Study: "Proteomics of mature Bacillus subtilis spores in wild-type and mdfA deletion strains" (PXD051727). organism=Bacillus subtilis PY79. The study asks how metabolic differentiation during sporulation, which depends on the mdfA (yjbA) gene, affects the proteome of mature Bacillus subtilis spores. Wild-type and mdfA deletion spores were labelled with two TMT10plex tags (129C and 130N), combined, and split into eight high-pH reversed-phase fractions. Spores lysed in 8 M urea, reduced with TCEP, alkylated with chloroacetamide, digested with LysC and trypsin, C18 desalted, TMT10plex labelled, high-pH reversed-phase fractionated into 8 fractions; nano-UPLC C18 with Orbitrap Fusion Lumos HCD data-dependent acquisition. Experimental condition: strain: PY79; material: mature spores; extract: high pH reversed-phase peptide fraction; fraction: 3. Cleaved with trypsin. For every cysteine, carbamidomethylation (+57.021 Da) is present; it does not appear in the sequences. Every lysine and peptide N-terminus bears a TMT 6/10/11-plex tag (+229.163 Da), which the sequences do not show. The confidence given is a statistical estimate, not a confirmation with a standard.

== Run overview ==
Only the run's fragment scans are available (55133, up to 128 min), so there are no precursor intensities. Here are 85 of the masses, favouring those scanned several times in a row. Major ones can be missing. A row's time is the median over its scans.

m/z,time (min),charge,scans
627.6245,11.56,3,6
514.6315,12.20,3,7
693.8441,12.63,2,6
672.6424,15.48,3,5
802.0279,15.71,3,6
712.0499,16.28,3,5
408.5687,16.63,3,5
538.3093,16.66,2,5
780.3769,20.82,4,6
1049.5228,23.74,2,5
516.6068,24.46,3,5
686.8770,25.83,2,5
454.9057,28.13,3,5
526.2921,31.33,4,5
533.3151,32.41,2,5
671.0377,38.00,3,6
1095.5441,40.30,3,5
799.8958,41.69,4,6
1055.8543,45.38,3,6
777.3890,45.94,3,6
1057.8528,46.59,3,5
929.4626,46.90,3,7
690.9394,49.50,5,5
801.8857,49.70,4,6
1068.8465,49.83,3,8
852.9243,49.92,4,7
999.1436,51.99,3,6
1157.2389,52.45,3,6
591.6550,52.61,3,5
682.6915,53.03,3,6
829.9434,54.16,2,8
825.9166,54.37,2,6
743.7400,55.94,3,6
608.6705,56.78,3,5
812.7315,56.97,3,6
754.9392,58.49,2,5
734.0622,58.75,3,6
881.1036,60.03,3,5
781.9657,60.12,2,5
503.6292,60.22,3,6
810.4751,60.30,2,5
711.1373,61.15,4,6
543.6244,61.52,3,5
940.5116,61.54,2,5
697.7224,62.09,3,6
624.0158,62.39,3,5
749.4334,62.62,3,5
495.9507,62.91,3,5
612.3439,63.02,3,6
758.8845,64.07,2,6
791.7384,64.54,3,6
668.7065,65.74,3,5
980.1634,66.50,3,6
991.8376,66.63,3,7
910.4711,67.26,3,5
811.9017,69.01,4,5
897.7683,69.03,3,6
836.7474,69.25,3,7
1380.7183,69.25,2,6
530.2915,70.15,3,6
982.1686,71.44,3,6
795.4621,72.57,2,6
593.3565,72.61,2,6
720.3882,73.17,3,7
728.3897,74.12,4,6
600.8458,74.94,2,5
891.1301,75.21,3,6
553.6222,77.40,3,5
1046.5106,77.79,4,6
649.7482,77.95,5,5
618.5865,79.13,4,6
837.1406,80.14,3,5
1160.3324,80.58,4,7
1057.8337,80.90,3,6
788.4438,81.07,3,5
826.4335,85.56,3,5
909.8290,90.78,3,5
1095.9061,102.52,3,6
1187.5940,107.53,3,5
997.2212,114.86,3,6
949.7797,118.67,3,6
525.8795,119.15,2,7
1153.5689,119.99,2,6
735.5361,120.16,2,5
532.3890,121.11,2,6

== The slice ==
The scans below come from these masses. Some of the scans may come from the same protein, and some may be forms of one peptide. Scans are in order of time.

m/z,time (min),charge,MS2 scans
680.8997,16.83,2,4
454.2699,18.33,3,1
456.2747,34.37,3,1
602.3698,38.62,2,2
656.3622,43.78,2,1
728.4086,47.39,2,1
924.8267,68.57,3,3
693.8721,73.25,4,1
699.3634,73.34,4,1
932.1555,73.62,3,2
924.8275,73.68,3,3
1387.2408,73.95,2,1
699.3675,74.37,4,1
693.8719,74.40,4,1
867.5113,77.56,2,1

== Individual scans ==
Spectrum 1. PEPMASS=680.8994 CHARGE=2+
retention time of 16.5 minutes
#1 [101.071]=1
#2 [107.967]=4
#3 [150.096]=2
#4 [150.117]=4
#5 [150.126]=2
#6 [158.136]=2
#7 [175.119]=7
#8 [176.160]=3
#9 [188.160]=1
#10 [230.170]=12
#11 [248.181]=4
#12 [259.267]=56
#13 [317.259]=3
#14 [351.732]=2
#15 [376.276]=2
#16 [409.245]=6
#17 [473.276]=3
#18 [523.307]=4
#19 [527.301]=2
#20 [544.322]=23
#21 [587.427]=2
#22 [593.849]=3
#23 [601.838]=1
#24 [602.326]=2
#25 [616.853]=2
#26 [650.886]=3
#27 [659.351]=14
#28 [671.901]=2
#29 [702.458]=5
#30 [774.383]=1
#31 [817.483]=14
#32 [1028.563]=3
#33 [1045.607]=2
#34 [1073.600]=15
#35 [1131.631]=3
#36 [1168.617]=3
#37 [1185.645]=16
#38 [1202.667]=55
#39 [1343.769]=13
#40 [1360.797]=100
Matches:
1. KN[Deamidated]DQQIR	secure, 99%
Protein: Large ribosomal subunit protein uL1 (rplA, Q06797)
Peak assignments:
- 101.071: Imm-Q
- 175.119: y1+
- 230.170: cleaved tag
- 473.276: b4++
- 527.301: y4-NH3+
- 544.322: y4+
- 587.427: b1+
- 593.849: b6++
- 659.351: y5+
- 671.901: parent-H2O++
- 702.458: b2+
- 774.383: y6+
- 817.483: b3+
- 1045.607: a5+
- 1073.600: b5+
- 1360.797: parent+

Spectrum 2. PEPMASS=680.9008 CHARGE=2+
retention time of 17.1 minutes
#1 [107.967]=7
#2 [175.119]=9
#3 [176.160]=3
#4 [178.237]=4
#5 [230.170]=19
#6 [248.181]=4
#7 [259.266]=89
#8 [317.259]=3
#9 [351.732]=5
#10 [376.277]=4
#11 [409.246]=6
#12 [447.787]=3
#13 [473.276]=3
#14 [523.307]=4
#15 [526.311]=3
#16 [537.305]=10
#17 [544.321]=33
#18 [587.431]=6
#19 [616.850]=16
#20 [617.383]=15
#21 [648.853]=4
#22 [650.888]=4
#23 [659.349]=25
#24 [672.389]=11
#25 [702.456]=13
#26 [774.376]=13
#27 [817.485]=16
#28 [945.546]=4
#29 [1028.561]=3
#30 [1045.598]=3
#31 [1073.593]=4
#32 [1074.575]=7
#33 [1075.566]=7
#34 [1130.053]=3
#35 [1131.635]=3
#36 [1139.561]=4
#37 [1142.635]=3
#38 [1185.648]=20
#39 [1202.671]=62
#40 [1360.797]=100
Same precursor as scan 1. The peaks in common include that scan's b2+, b3+, b4++, b5+, y1+, y4+, y5+ and y6+.
Matches:
1. KN[Deamidated]DQQIR	secure, 99%
Protein: Large ribosomal subunit protein uL1 (rplA, Q06797)
Peak assignments:
- 175.119: y1+
- 230.170: cleaved tag
- 473.276: b4++
- 526.311: y4-H2O+
- 537.305: b5++
- 544.321: y4+
- 587.431: b1+
- 659.349: y5+
- 672.389: parent-NH3++
- 702.456: b2+
- 774.376: y6+
- 817.485: b3+
- 945.546: b4+
- 1073.593: b5+
- 1360.797: parent+

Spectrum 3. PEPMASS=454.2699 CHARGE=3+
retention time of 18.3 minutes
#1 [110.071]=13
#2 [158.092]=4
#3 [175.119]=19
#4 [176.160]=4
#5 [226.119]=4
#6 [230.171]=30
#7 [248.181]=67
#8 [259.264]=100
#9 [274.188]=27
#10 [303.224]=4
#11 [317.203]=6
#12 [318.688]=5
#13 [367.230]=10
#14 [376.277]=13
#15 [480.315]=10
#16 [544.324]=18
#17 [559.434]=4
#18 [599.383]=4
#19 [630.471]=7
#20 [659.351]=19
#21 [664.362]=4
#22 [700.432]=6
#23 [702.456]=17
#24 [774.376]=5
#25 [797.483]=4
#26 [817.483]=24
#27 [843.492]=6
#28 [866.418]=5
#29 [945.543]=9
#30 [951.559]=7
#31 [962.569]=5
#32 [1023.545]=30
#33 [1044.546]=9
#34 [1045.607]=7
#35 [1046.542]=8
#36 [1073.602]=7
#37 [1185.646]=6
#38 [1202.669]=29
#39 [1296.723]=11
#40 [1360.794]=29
Same neutral mass as scan 2, in a different charge state. Recurring here: scan 2's b2+, b3+, b4+, b5+, y1+, y4+, y5+ and y6+.
Matches:
1. KN[Deamidated]DQQIR	secure, 99%
Protein: Large ribosomal subunit protein uL1 (rplA, Q06797)
Peak assignments:
- 158.092: y1-NH3+
- 175.119: y1+
- 230.171: cleaved tag
- 544.324: y4+
- 559.434: a1+
- 659.351: y5+
- 702.456: b2+
- 774.376: y6+
- 817.483: b3+
- 945.543: b4+
- 1045.607: a5+
- 1073.602: b5+
- 1360.794: parent+

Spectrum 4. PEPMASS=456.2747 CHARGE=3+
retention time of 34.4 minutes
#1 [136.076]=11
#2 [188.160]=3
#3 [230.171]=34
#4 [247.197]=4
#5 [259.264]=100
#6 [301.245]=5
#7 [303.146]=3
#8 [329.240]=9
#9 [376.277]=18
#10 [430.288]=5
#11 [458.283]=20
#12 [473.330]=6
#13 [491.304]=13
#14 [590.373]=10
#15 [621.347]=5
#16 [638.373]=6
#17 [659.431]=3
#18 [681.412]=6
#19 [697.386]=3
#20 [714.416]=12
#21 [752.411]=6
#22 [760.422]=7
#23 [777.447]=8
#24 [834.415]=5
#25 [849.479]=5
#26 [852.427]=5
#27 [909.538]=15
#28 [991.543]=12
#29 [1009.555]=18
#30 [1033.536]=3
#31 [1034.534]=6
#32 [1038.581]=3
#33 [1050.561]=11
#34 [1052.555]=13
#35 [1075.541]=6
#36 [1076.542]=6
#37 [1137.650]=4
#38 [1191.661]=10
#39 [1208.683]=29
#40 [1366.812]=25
Matches:
1. VEYRVDK	secure, 99%
Protein: Large ribosomal subunit protein uL1 (rplA, Q06797)
Peak assignments:
- 136.076: Imm-Y
- 230.171: cleaved tag
- 301.245: a1+
- 329.240: b1+
- 376.277: y1+
- 430.288: a2+
- 458.283: b2+
- 491.304: y2+
- 590.373: y3+
- 621.347: b3+
- 760.422: b4-NH3+
- 777.447: b4+
- 909.538: y5+
- 991.543: b6+
- 1038.581: y6+
- 1366.812: parent+

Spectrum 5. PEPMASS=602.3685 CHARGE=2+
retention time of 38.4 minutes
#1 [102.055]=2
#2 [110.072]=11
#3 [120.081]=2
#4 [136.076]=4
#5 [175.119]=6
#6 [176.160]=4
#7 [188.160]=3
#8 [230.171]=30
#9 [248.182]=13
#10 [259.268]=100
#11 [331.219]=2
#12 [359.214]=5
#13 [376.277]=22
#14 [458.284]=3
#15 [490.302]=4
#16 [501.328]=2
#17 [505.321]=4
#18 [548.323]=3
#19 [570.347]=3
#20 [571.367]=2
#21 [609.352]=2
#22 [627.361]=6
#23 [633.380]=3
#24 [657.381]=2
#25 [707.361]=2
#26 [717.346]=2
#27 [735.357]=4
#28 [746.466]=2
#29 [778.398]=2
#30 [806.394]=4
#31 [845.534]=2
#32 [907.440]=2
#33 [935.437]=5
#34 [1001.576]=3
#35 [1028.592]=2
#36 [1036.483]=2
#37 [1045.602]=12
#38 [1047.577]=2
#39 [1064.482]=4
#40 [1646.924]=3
Matches:
1. EVLGAEK	probable, 85%
2. another sequence or form	outside chance, 15%
Protein: Plipastatin synthase subunit D (ppsD, P94459)
Peak assignments:
- 102.055: Imm-E
- 230.171: cleaved tag
- 331.219: a1+
- 359.214: b1+
- 376.277: y1+
- 458.284: b2+
- 505.321: y2+
- 571.367: b3+
- 633.380: y4+
- 746.466: y5+
- 845.534: y6+

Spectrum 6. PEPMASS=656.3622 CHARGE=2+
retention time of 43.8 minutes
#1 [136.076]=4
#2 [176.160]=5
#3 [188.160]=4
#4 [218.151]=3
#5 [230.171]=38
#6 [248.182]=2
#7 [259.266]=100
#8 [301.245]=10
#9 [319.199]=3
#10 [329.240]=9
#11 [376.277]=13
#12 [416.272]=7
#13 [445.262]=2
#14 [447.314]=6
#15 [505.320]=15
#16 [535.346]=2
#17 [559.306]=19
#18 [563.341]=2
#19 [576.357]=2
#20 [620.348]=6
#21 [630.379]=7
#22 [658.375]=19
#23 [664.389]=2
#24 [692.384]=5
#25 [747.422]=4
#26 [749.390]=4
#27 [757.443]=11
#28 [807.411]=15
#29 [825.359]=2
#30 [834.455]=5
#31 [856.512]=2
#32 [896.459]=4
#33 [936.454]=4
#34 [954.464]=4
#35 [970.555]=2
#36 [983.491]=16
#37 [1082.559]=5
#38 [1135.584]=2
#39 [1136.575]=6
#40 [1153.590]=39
Matches:
1. VSFEDEK	secure, 99%
Protein: Large ribosomal subunit protein uL1 (rplA, Q06797)
Peak assignments:
- 230.171: cleaved tag
- 301.245: a1+
- 329.240: b1+
- 376.277: y1+
- 416.272: b2+
- 505.320: y2+
- 535.346: a3+
- 563.341: b3+
- 620.348: y3+
- 664.389: a4+
- 692.384: b4+
- 749.390: y4+
- 807.411: b5+
- 896.459: y5+
- 936.454: b6+
- 983.491: y6+
Probably mixed in: SGANVVVNYSGNEAK/3 at m/z 656.36, with b3+ 445.262, y2+ 447.314, b4+ 559.306, y3+ 576.357, b5+ 658.375, y5+ 747.422, b6+ 757.443, y6+ 834.455, b7+ 856.512, b8+ 970.555

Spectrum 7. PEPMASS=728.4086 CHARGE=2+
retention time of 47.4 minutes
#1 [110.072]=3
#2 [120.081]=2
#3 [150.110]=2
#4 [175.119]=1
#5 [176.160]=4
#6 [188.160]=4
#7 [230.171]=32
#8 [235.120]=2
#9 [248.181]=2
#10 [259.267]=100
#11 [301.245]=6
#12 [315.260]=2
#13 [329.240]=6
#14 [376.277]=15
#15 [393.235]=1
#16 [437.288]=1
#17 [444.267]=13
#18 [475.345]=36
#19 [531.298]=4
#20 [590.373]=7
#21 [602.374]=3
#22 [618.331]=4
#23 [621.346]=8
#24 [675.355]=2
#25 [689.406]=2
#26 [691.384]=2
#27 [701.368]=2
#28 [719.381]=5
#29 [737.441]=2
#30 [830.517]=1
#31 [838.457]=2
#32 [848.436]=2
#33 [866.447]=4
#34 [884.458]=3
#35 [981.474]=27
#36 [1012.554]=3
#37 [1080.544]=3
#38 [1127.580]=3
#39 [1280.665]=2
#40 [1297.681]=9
Matches:
1. VDSSTFN[Deamidated]VK	secure, 99%
Protein: Large ribosomal subunit protein uL1 (rplA, Q06797)
Peak assignments:
- 120.081: Imm-F
- 230.171: cleaved tag
- 301.245: a1+
- 329.240: b1+
- 376.277: y1+
- 444.267: b2+
- 475.345: y2+
- 531.298: b3+
- 590.373: y3+
- 618.331: b4+
- 691.384: a5+
- 701.368: b5-H2O+
- 719.381: b5+
- 737.441: y4+
- 838.457: a6+
- 848.436: b6-H2O+
- 866.447: b6+
- 981.474: b7+
- 1012.554: y7+
- 1080.544: b8+
- 1127.580: y8+

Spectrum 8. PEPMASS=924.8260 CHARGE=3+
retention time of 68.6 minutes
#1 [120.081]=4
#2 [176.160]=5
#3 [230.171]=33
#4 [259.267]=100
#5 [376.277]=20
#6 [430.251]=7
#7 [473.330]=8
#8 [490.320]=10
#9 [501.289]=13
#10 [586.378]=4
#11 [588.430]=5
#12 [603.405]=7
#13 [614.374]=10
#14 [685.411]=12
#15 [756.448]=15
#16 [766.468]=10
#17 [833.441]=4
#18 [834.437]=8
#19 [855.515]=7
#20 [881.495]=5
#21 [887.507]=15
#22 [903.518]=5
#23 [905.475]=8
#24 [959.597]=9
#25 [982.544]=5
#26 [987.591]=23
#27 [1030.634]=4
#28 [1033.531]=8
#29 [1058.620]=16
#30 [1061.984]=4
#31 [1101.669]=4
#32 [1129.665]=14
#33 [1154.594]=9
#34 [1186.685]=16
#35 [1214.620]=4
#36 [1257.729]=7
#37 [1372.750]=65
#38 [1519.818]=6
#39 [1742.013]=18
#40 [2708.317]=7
Matches:
1. AKEAEAAGADFVGDTDYINK	secure, 98%
Protein: Large ribosomal subunit protein uL1 (rplA, Q06797)
Peak assignments:
- 120.081: Imm-F
- 230.171: cleaved tag
- 376.277: y1+
- 490.320: y2+
- 586.378: y3-NH3+
- 603.405: y3+
- 766.468: y4+
- 881.495: y5+
- 959.597: a5+
- 982.544: y6+
- 987.591: b5+
- 1030.634: a6+
- 1058.620: b6+
- 1101.669: a7+
- 1129.665: b7+
- 1154.594: y8+
- 1186.685: b8+
- 1257.729: b9+
- 1372.750: b10+
- 1519.818: b11+

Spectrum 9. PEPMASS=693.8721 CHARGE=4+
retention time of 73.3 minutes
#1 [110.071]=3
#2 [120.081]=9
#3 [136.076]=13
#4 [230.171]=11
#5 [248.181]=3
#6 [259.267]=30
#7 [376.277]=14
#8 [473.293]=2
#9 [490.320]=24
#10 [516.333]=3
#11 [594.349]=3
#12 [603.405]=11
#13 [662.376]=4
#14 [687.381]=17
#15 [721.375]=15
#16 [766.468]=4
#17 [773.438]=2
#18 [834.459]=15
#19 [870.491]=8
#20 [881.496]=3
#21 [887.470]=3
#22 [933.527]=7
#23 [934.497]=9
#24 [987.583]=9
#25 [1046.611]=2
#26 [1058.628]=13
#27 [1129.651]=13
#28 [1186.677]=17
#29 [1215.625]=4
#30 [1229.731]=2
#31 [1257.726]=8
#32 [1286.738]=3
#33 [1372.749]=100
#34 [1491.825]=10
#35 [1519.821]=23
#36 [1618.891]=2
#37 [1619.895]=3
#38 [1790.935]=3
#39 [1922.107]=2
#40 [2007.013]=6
Same neutral mass as scan 8, in a different charge state, but 5 min later. Shared peaks include scan 8's b9+, b10+, b11+, y1+, y2+, y3+, y4+ and y5+.
Matches:
1. AKEAEAAGADFVGDTDYINK	secure, 99%
Protein: Large ribosomal subunit protein uL1 (rplA, Q06797)
Peak assignments:
- 120.081: Imm-F
- 136.076: Imm-Y
- 230.171: cleaved tag
- 376.277: y1+
- 473.293: y2-NH3+
- 490.320: y2+
- 603.405: y3+
- 766.468: y4+
- 881.496: y5+
- 987.583: b5+
- 1058.628: b6+
- 1186.677: b8+
- 1229.731: a9+
- 1257.726: b9+
- 1372.749: b10+
- 1491.825: a11+
- 1519.821: b11+
- 1618.891: b12+
- 1619.895: b12+ 13C
- 1790.935: b14+
- 2007.013: b16+

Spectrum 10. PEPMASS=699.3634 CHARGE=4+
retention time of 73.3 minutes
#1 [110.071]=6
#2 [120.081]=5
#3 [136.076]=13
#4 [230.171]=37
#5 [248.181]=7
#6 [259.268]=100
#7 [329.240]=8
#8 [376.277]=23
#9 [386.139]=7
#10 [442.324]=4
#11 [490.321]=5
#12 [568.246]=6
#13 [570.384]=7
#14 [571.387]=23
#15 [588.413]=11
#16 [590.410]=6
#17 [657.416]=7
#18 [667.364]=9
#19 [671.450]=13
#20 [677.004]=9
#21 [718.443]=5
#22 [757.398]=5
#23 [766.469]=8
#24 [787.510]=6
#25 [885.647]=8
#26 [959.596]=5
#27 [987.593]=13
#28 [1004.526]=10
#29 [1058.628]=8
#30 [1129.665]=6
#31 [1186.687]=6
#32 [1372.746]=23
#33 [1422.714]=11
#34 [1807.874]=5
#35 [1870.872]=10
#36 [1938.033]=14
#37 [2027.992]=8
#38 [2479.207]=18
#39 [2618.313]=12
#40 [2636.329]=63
Against scan 9, the neutral mass is about 21.97 Da heavier. The peaks in common include scan 9's b5+, b6+, b8+, b10+, y1+, y2+ and y4+.
Matches:
1. AKEAEAAGADFVGDTDYINK + a sodium ion in place of a proton (+21.982 Da) (site open)	probable, 90%
Protein: Large ribosomal subunit protein uL1 (rplA, Q06797)
Peak assignments:
- 120.081: Imm-F
- 136.076: Imm-Y
- 230.171: cleaved tag
- 376.277: y1+
- 490.321: y2+
- 766.469: y4+
- 787.510: b3+
- 959.596: a5+
- 987.593: b5+
- 1004.526: y6+
- 1058.628: b6+
- 1129.665: b7+
- 1186.687: b8+
- 1372.746: b10+
- 1422.714: y10+
- 1807.874: y15+

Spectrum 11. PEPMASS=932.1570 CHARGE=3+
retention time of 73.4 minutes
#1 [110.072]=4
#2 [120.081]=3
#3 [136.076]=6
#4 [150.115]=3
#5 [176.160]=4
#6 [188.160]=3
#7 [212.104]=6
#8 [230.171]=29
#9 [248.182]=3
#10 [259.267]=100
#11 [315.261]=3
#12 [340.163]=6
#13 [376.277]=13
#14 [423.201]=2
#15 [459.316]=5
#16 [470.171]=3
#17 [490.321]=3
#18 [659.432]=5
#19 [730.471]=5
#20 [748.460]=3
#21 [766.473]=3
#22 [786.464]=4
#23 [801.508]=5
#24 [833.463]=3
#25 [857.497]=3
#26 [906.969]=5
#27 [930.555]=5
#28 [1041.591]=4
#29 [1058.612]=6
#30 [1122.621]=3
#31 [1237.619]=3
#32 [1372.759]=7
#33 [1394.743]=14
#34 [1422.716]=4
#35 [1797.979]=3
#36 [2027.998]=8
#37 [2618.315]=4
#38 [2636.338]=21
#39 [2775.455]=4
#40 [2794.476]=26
Matches:
1. AKEAEAAGADFVGDTDYINK with a sodium ion in place of a proton (+21.982 Da) (unlocalised)	uncertain, 40%
2. another sequence or form	uncertain, 60%
Protein: Large ribosomal subunit protein uL1 (rplA, Q06797), if the peptide is right
Peak assignments:
- 120.081: Imm-F
- 136.076: Imm-Y
- 230.171: cleaved tag
- 376.277: y1+
- 490.321: y2+
- 748.460: y4-H2O+
- 766.473: y4+
- 906.969: b14++
- 1041.591: b6-NH3+
- 1372.759: b10+
- 1422.716: y10+
- 2794.476: parent+

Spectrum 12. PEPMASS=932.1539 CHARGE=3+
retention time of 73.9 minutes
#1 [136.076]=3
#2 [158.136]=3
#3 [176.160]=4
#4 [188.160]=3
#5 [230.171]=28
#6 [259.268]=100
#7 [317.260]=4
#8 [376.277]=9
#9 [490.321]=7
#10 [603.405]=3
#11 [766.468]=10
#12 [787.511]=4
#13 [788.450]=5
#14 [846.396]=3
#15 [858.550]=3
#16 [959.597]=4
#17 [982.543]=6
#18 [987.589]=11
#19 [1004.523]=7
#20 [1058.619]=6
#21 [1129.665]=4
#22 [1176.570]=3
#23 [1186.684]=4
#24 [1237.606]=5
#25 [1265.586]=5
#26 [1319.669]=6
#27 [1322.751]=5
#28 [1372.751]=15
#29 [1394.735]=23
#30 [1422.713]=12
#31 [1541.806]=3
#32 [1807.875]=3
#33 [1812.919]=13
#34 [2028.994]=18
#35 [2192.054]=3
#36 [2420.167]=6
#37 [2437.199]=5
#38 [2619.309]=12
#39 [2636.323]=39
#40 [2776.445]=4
The same neutral mass as scan 10, at another charge. A modification may sit on another residue here, which would move the fragments between the two sites. Shared peaks include that scan's b5+, b6+, b7+, b8+, y1+, y2+, y4+ and y15+.
Matches:
1. AKEAEAAGADFVGDTDYINK, carrying a sodium ion in place of a proton (+21.982 Da) at an undetermined site	probable, 90%
Protein: Large ribosomal subunit protein uL1 (rplA, Q06797)
Peak assignments:
- 136.076: Imm-Y
- 230.171: cleaved tag
- 376.277: y1+
- 490.321: y2+
- 603.405: y3+
- 766.468: y4+
- 787.511: b3+
- 858.550: b4+
- 959.597: a5+
- 982.543: y6+
- 987.589: b5+
- 1058.619: b6+
- 1129.665: b7+
- 1186.684: b8+
- 1394.735: b10+
- 1541.806: b11+
- 1807.875: y15+
- 1812.919: b14+
- 2028.994: b16+
- 2192.054: b17+

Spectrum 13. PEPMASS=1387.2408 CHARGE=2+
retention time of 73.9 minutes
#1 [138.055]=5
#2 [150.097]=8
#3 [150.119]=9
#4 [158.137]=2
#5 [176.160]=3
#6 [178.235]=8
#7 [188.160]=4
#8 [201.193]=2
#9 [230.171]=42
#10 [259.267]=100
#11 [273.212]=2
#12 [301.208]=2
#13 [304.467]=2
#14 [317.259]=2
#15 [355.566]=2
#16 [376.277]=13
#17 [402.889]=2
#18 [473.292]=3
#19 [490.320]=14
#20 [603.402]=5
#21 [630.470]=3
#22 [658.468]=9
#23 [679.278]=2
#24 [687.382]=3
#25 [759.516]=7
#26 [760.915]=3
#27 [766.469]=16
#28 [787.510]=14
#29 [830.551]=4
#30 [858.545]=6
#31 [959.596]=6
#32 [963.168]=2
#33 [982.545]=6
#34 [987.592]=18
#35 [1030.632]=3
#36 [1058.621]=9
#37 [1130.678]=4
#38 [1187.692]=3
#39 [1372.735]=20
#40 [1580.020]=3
Matches:
1. AKEAEAAGADFVGDTDYINK picked at isotope +1	secure, 99%
Protein: Large ribosomal subunit protein uL1 (rplA, Q06797)
Peak assignments:
- 230.171: cleaved tag
- 273.212: a1+
- 301.208: b1+
- 376.277: y1+
- 473.292: y2-NH3+
- 490.320: y2+
- 603.402: y3+
- 630.470: a2+
- 658.468: b2+
- 759.516: a3+
- 766.469: y4+
- 787.510: b3+
- 830.551: a4+
- 858.545: b4+
- 959.596: a5+
- 982.545: y6+
- 987.592: b5+
- 1030.632: a6+
- 1058.621: b6+

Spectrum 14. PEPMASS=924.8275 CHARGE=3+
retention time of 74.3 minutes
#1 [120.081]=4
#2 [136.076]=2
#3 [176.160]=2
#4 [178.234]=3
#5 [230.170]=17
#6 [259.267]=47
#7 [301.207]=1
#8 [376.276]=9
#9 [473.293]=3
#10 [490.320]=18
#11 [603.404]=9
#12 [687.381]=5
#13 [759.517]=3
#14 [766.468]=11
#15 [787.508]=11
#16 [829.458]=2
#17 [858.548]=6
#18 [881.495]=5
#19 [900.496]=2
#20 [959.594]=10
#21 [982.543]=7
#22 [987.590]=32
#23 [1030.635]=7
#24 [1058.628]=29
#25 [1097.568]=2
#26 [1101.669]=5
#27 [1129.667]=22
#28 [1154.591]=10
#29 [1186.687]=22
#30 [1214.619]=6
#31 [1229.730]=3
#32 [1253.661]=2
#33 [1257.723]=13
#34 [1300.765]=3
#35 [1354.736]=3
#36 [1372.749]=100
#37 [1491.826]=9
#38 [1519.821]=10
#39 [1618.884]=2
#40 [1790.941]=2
The same neutral mass as scan 9, at another charge. Recurring here: scan 9's b11+, b12+, b14+, y1+, y2+, y3+, y4+ and y5+.
Matches:
1. AKEAEAAGADFVGDTDYINK	secure, 99%
Protein: Large ribosomal subunit protein uL1 (rplA, Q06797)
Peak assignments:
- 120.081: Imm-F
- 136.076: Imm-Y
- 230.170: cleaved tag
- 301.207: b1+
- 376.276: y1+
- 473.293: y2-NH3+
- 490.320: y2+
- 603.404: y3+
- 759.517: a3+
- 766.468: y4+
- 787.508: b3+
- 829.458: b13-H2O++
- 858.548: b4+
- 881.495: y5+
- 959.594: a5+
- 982.543: y6+
- 987.590: b5+
- 1030.635: a6+
- 1058.628: b6+
- 1097.568: y7+
- 1101.669: a7+
- 1129.667: b7+
- 1154.591: y8+
- 1186.687: b8+
- 1229.730: a9+
- 1253.661: y9+
- 1257.723: b9+
- 1354.736: b10-H2O+
- 1372.749: b10+
- 1491.826: a11+
- 1519.821: b11+
- 1618.884: b12+
- 1790.941: b14+

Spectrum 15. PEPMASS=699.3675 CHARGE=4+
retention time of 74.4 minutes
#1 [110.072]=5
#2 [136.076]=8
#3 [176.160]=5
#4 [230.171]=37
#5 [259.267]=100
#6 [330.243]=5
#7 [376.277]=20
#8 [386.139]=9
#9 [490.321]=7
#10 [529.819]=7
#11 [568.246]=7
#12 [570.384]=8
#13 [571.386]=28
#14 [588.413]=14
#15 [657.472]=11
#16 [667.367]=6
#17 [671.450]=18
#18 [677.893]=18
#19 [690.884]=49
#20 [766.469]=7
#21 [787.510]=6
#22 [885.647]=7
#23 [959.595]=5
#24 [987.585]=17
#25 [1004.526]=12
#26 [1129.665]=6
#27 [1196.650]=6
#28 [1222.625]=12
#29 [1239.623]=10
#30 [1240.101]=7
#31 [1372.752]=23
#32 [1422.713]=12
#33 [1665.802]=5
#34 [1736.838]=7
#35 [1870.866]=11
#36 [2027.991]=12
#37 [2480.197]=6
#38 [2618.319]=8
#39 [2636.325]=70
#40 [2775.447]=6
Matches:
1. AKEAEAAGADFVGDTDYINK plus a sodium ion in place of a proton (+21.982 Da), site not determined	uncertain, 40%
2. another sequence or form	uncertain, 60%
Protein: Large ribosomal subunit protein uL1 (rplA, Q06797), if the peptide is right
Peak assignments:
- 136.076: Imm-Y
- 230.171: cleaved tag
- 376.277: y1+
- 490.321: y2+
- 529.819: b6++
- 766.469: y4+
- 787.510: b3+
- 959.595: a5+
- 987.585: b5+
- 1129.665: b7+
- 1372.752: b10+
- 1422.713: y10+
- 1665.802: y13+
- 1736.838: y14+

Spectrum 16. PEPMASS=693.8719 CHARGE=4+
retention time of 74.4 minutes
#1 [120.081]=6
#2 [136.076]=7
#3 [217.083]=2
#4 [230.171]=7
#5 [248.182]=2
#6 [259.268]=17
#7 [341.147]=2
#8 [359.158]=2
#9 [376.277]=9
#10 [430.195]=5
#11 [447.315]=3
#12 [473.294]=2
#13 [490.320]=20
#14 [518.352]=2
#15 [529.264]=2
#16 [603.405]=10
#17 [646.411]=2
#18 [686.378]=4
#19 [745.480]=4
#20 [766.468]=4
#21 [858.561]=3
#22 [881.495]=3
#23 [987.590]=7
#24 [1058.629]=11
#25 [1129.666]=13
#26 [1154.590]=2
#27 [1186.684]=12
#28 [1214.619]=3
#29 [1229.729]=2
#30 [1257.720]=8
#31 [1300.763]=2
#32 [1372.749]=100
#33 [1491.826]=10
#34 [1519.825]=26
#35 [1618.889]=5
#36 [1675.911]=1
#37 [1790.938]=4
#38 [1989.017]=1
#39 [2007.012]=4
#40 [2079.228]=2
Same precursor as scan 9. Shared peaks include scan 9's b12+, b14+, b16+, y1+, y2+, y3+, y4+ and y5+.
Matches:
1. AKEAEAAGADFVGDTDYINK	secure, 99%
Protein: Large ribosomal subunit protein uL1 (rplA, Q06797)
Peak assignments:
- 120.081: Imm-F
- 136.076: Imm-Y
- 217.083: int(DT)
- 230.171: cleaved tag
- 376.277: y1+
- 473.294: y2-NH3+
- 490.320: y2+
- 603.405: y3+
- 766.468: y4+
- 881.495: y5+
- 987.590: b5+
- 1058.629: b6+
- 1129.666: b7+
- 1154.590: y8+
- 1186.684: b8+
- 1229.729: a9+
- 1257.720: b9+
- 1372.749: b10+
- 1491.826: a11+
- 1519.825: b11+
- 1618.889: b12+
- 1675.911: b13+
- 1790.938: b14+
- 1989.017: b16-H2O+
- 2007.012: b16+

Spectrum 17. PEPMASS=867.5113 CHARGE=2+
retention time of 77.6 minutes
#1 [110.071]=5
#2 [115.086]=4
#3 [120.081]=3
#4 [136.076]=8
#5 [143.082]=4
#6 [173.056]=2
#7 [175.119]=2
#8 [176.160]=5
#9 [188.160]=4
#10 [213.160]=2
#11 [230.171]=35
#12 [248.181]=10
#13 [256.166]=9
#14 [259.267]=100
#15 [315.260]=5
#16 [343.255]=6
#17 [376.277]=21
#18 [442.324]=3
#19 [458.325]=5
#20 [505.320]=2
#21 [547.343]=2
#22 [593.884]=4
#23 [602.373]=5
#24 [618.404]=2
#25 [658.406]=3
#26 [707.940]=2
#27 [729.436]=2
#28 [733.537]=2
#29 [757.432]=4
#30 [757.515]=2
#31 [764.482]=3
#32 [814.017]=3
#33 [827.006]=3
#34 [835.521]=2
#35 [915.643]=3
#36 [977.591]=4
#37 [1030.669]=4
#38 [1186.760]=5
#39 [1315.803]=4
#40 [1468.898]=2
Matches:
1. IVEGEPYVLEK	secure, 99%
Protein: HTH-type transcriptional regulator GmuR (gmuR, O05509)
Peak assignments:
- 136.076: Imm-Y
- 230.171: cleaved tag
- 315.260: a1+
- 343.255: b1+
- 376.277: y1+
- 442.324: b2+
- 505.320: y2+
- 618.404: y3+
- 729.436: a5+
- 757.432: b5+
- 977.591: y6+

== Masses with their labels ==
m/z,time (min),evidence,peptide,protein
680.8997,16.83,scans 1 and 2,KN[Deamidated]DQQIR,rplA
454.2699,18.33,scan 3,KN[Deamidated]DQQIR,rplA
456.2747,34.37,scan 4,VEYRVDK,rplA
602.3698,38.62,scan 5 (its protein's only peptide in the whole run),EVLGAEK,ppsD (rests on one peptide)
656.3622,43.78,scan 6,VSFEDEK,rplA
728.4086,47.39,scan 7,VDSSTFN[Deamidated]VK,rplA
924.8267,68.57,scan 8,AKEAEAAGADFVGDTDYINK,rplA
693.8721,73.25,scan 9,AKEAEAAGADFVGDTDYINK,rplA
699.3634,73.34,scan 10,"AKEAEAAGADFVGDTDYINK plus a sodium ion in place of a proton (+21.982 Da), site not determined",rplA
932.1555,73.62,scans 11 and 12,"AKEAEAAGADFVGDTDYINK plus a sodium ion in place of a proton (+21.982 Da), site not determined",rplA
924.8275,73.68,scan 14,AKEAEAAGADFVGDTDYINK,rplA
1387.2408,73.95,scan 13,AKEAEAAGADFVGDTDYINK picked at isotope +1,rplA
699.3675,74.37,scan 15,"AKEAEAAGADFVGDTDYINK plus a sodium ion in place of a proton (+21.982 Da), site not determined (only a guess)","rplA, if the peptide is right"
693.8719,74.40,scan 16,AKEAEAAGADFVGDTDYINK,rplA
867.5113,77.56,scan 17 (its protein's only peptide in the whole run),IVEGEPYVLEK,gmuR (rests on one peptide)

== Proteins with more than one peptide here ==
- Scans 1, 2, 3, 4, 6, 7, 8, 9, 10, 12, 13, 14 and 16: 5 peptides of Large ribosomal subunit protein uL1 (rplA, Q06797). These scans cover residues 54-60, 84-103, 161-167, 178-184 and 224-232 of its 232 residues. Scans 11 and 15 may belong here too.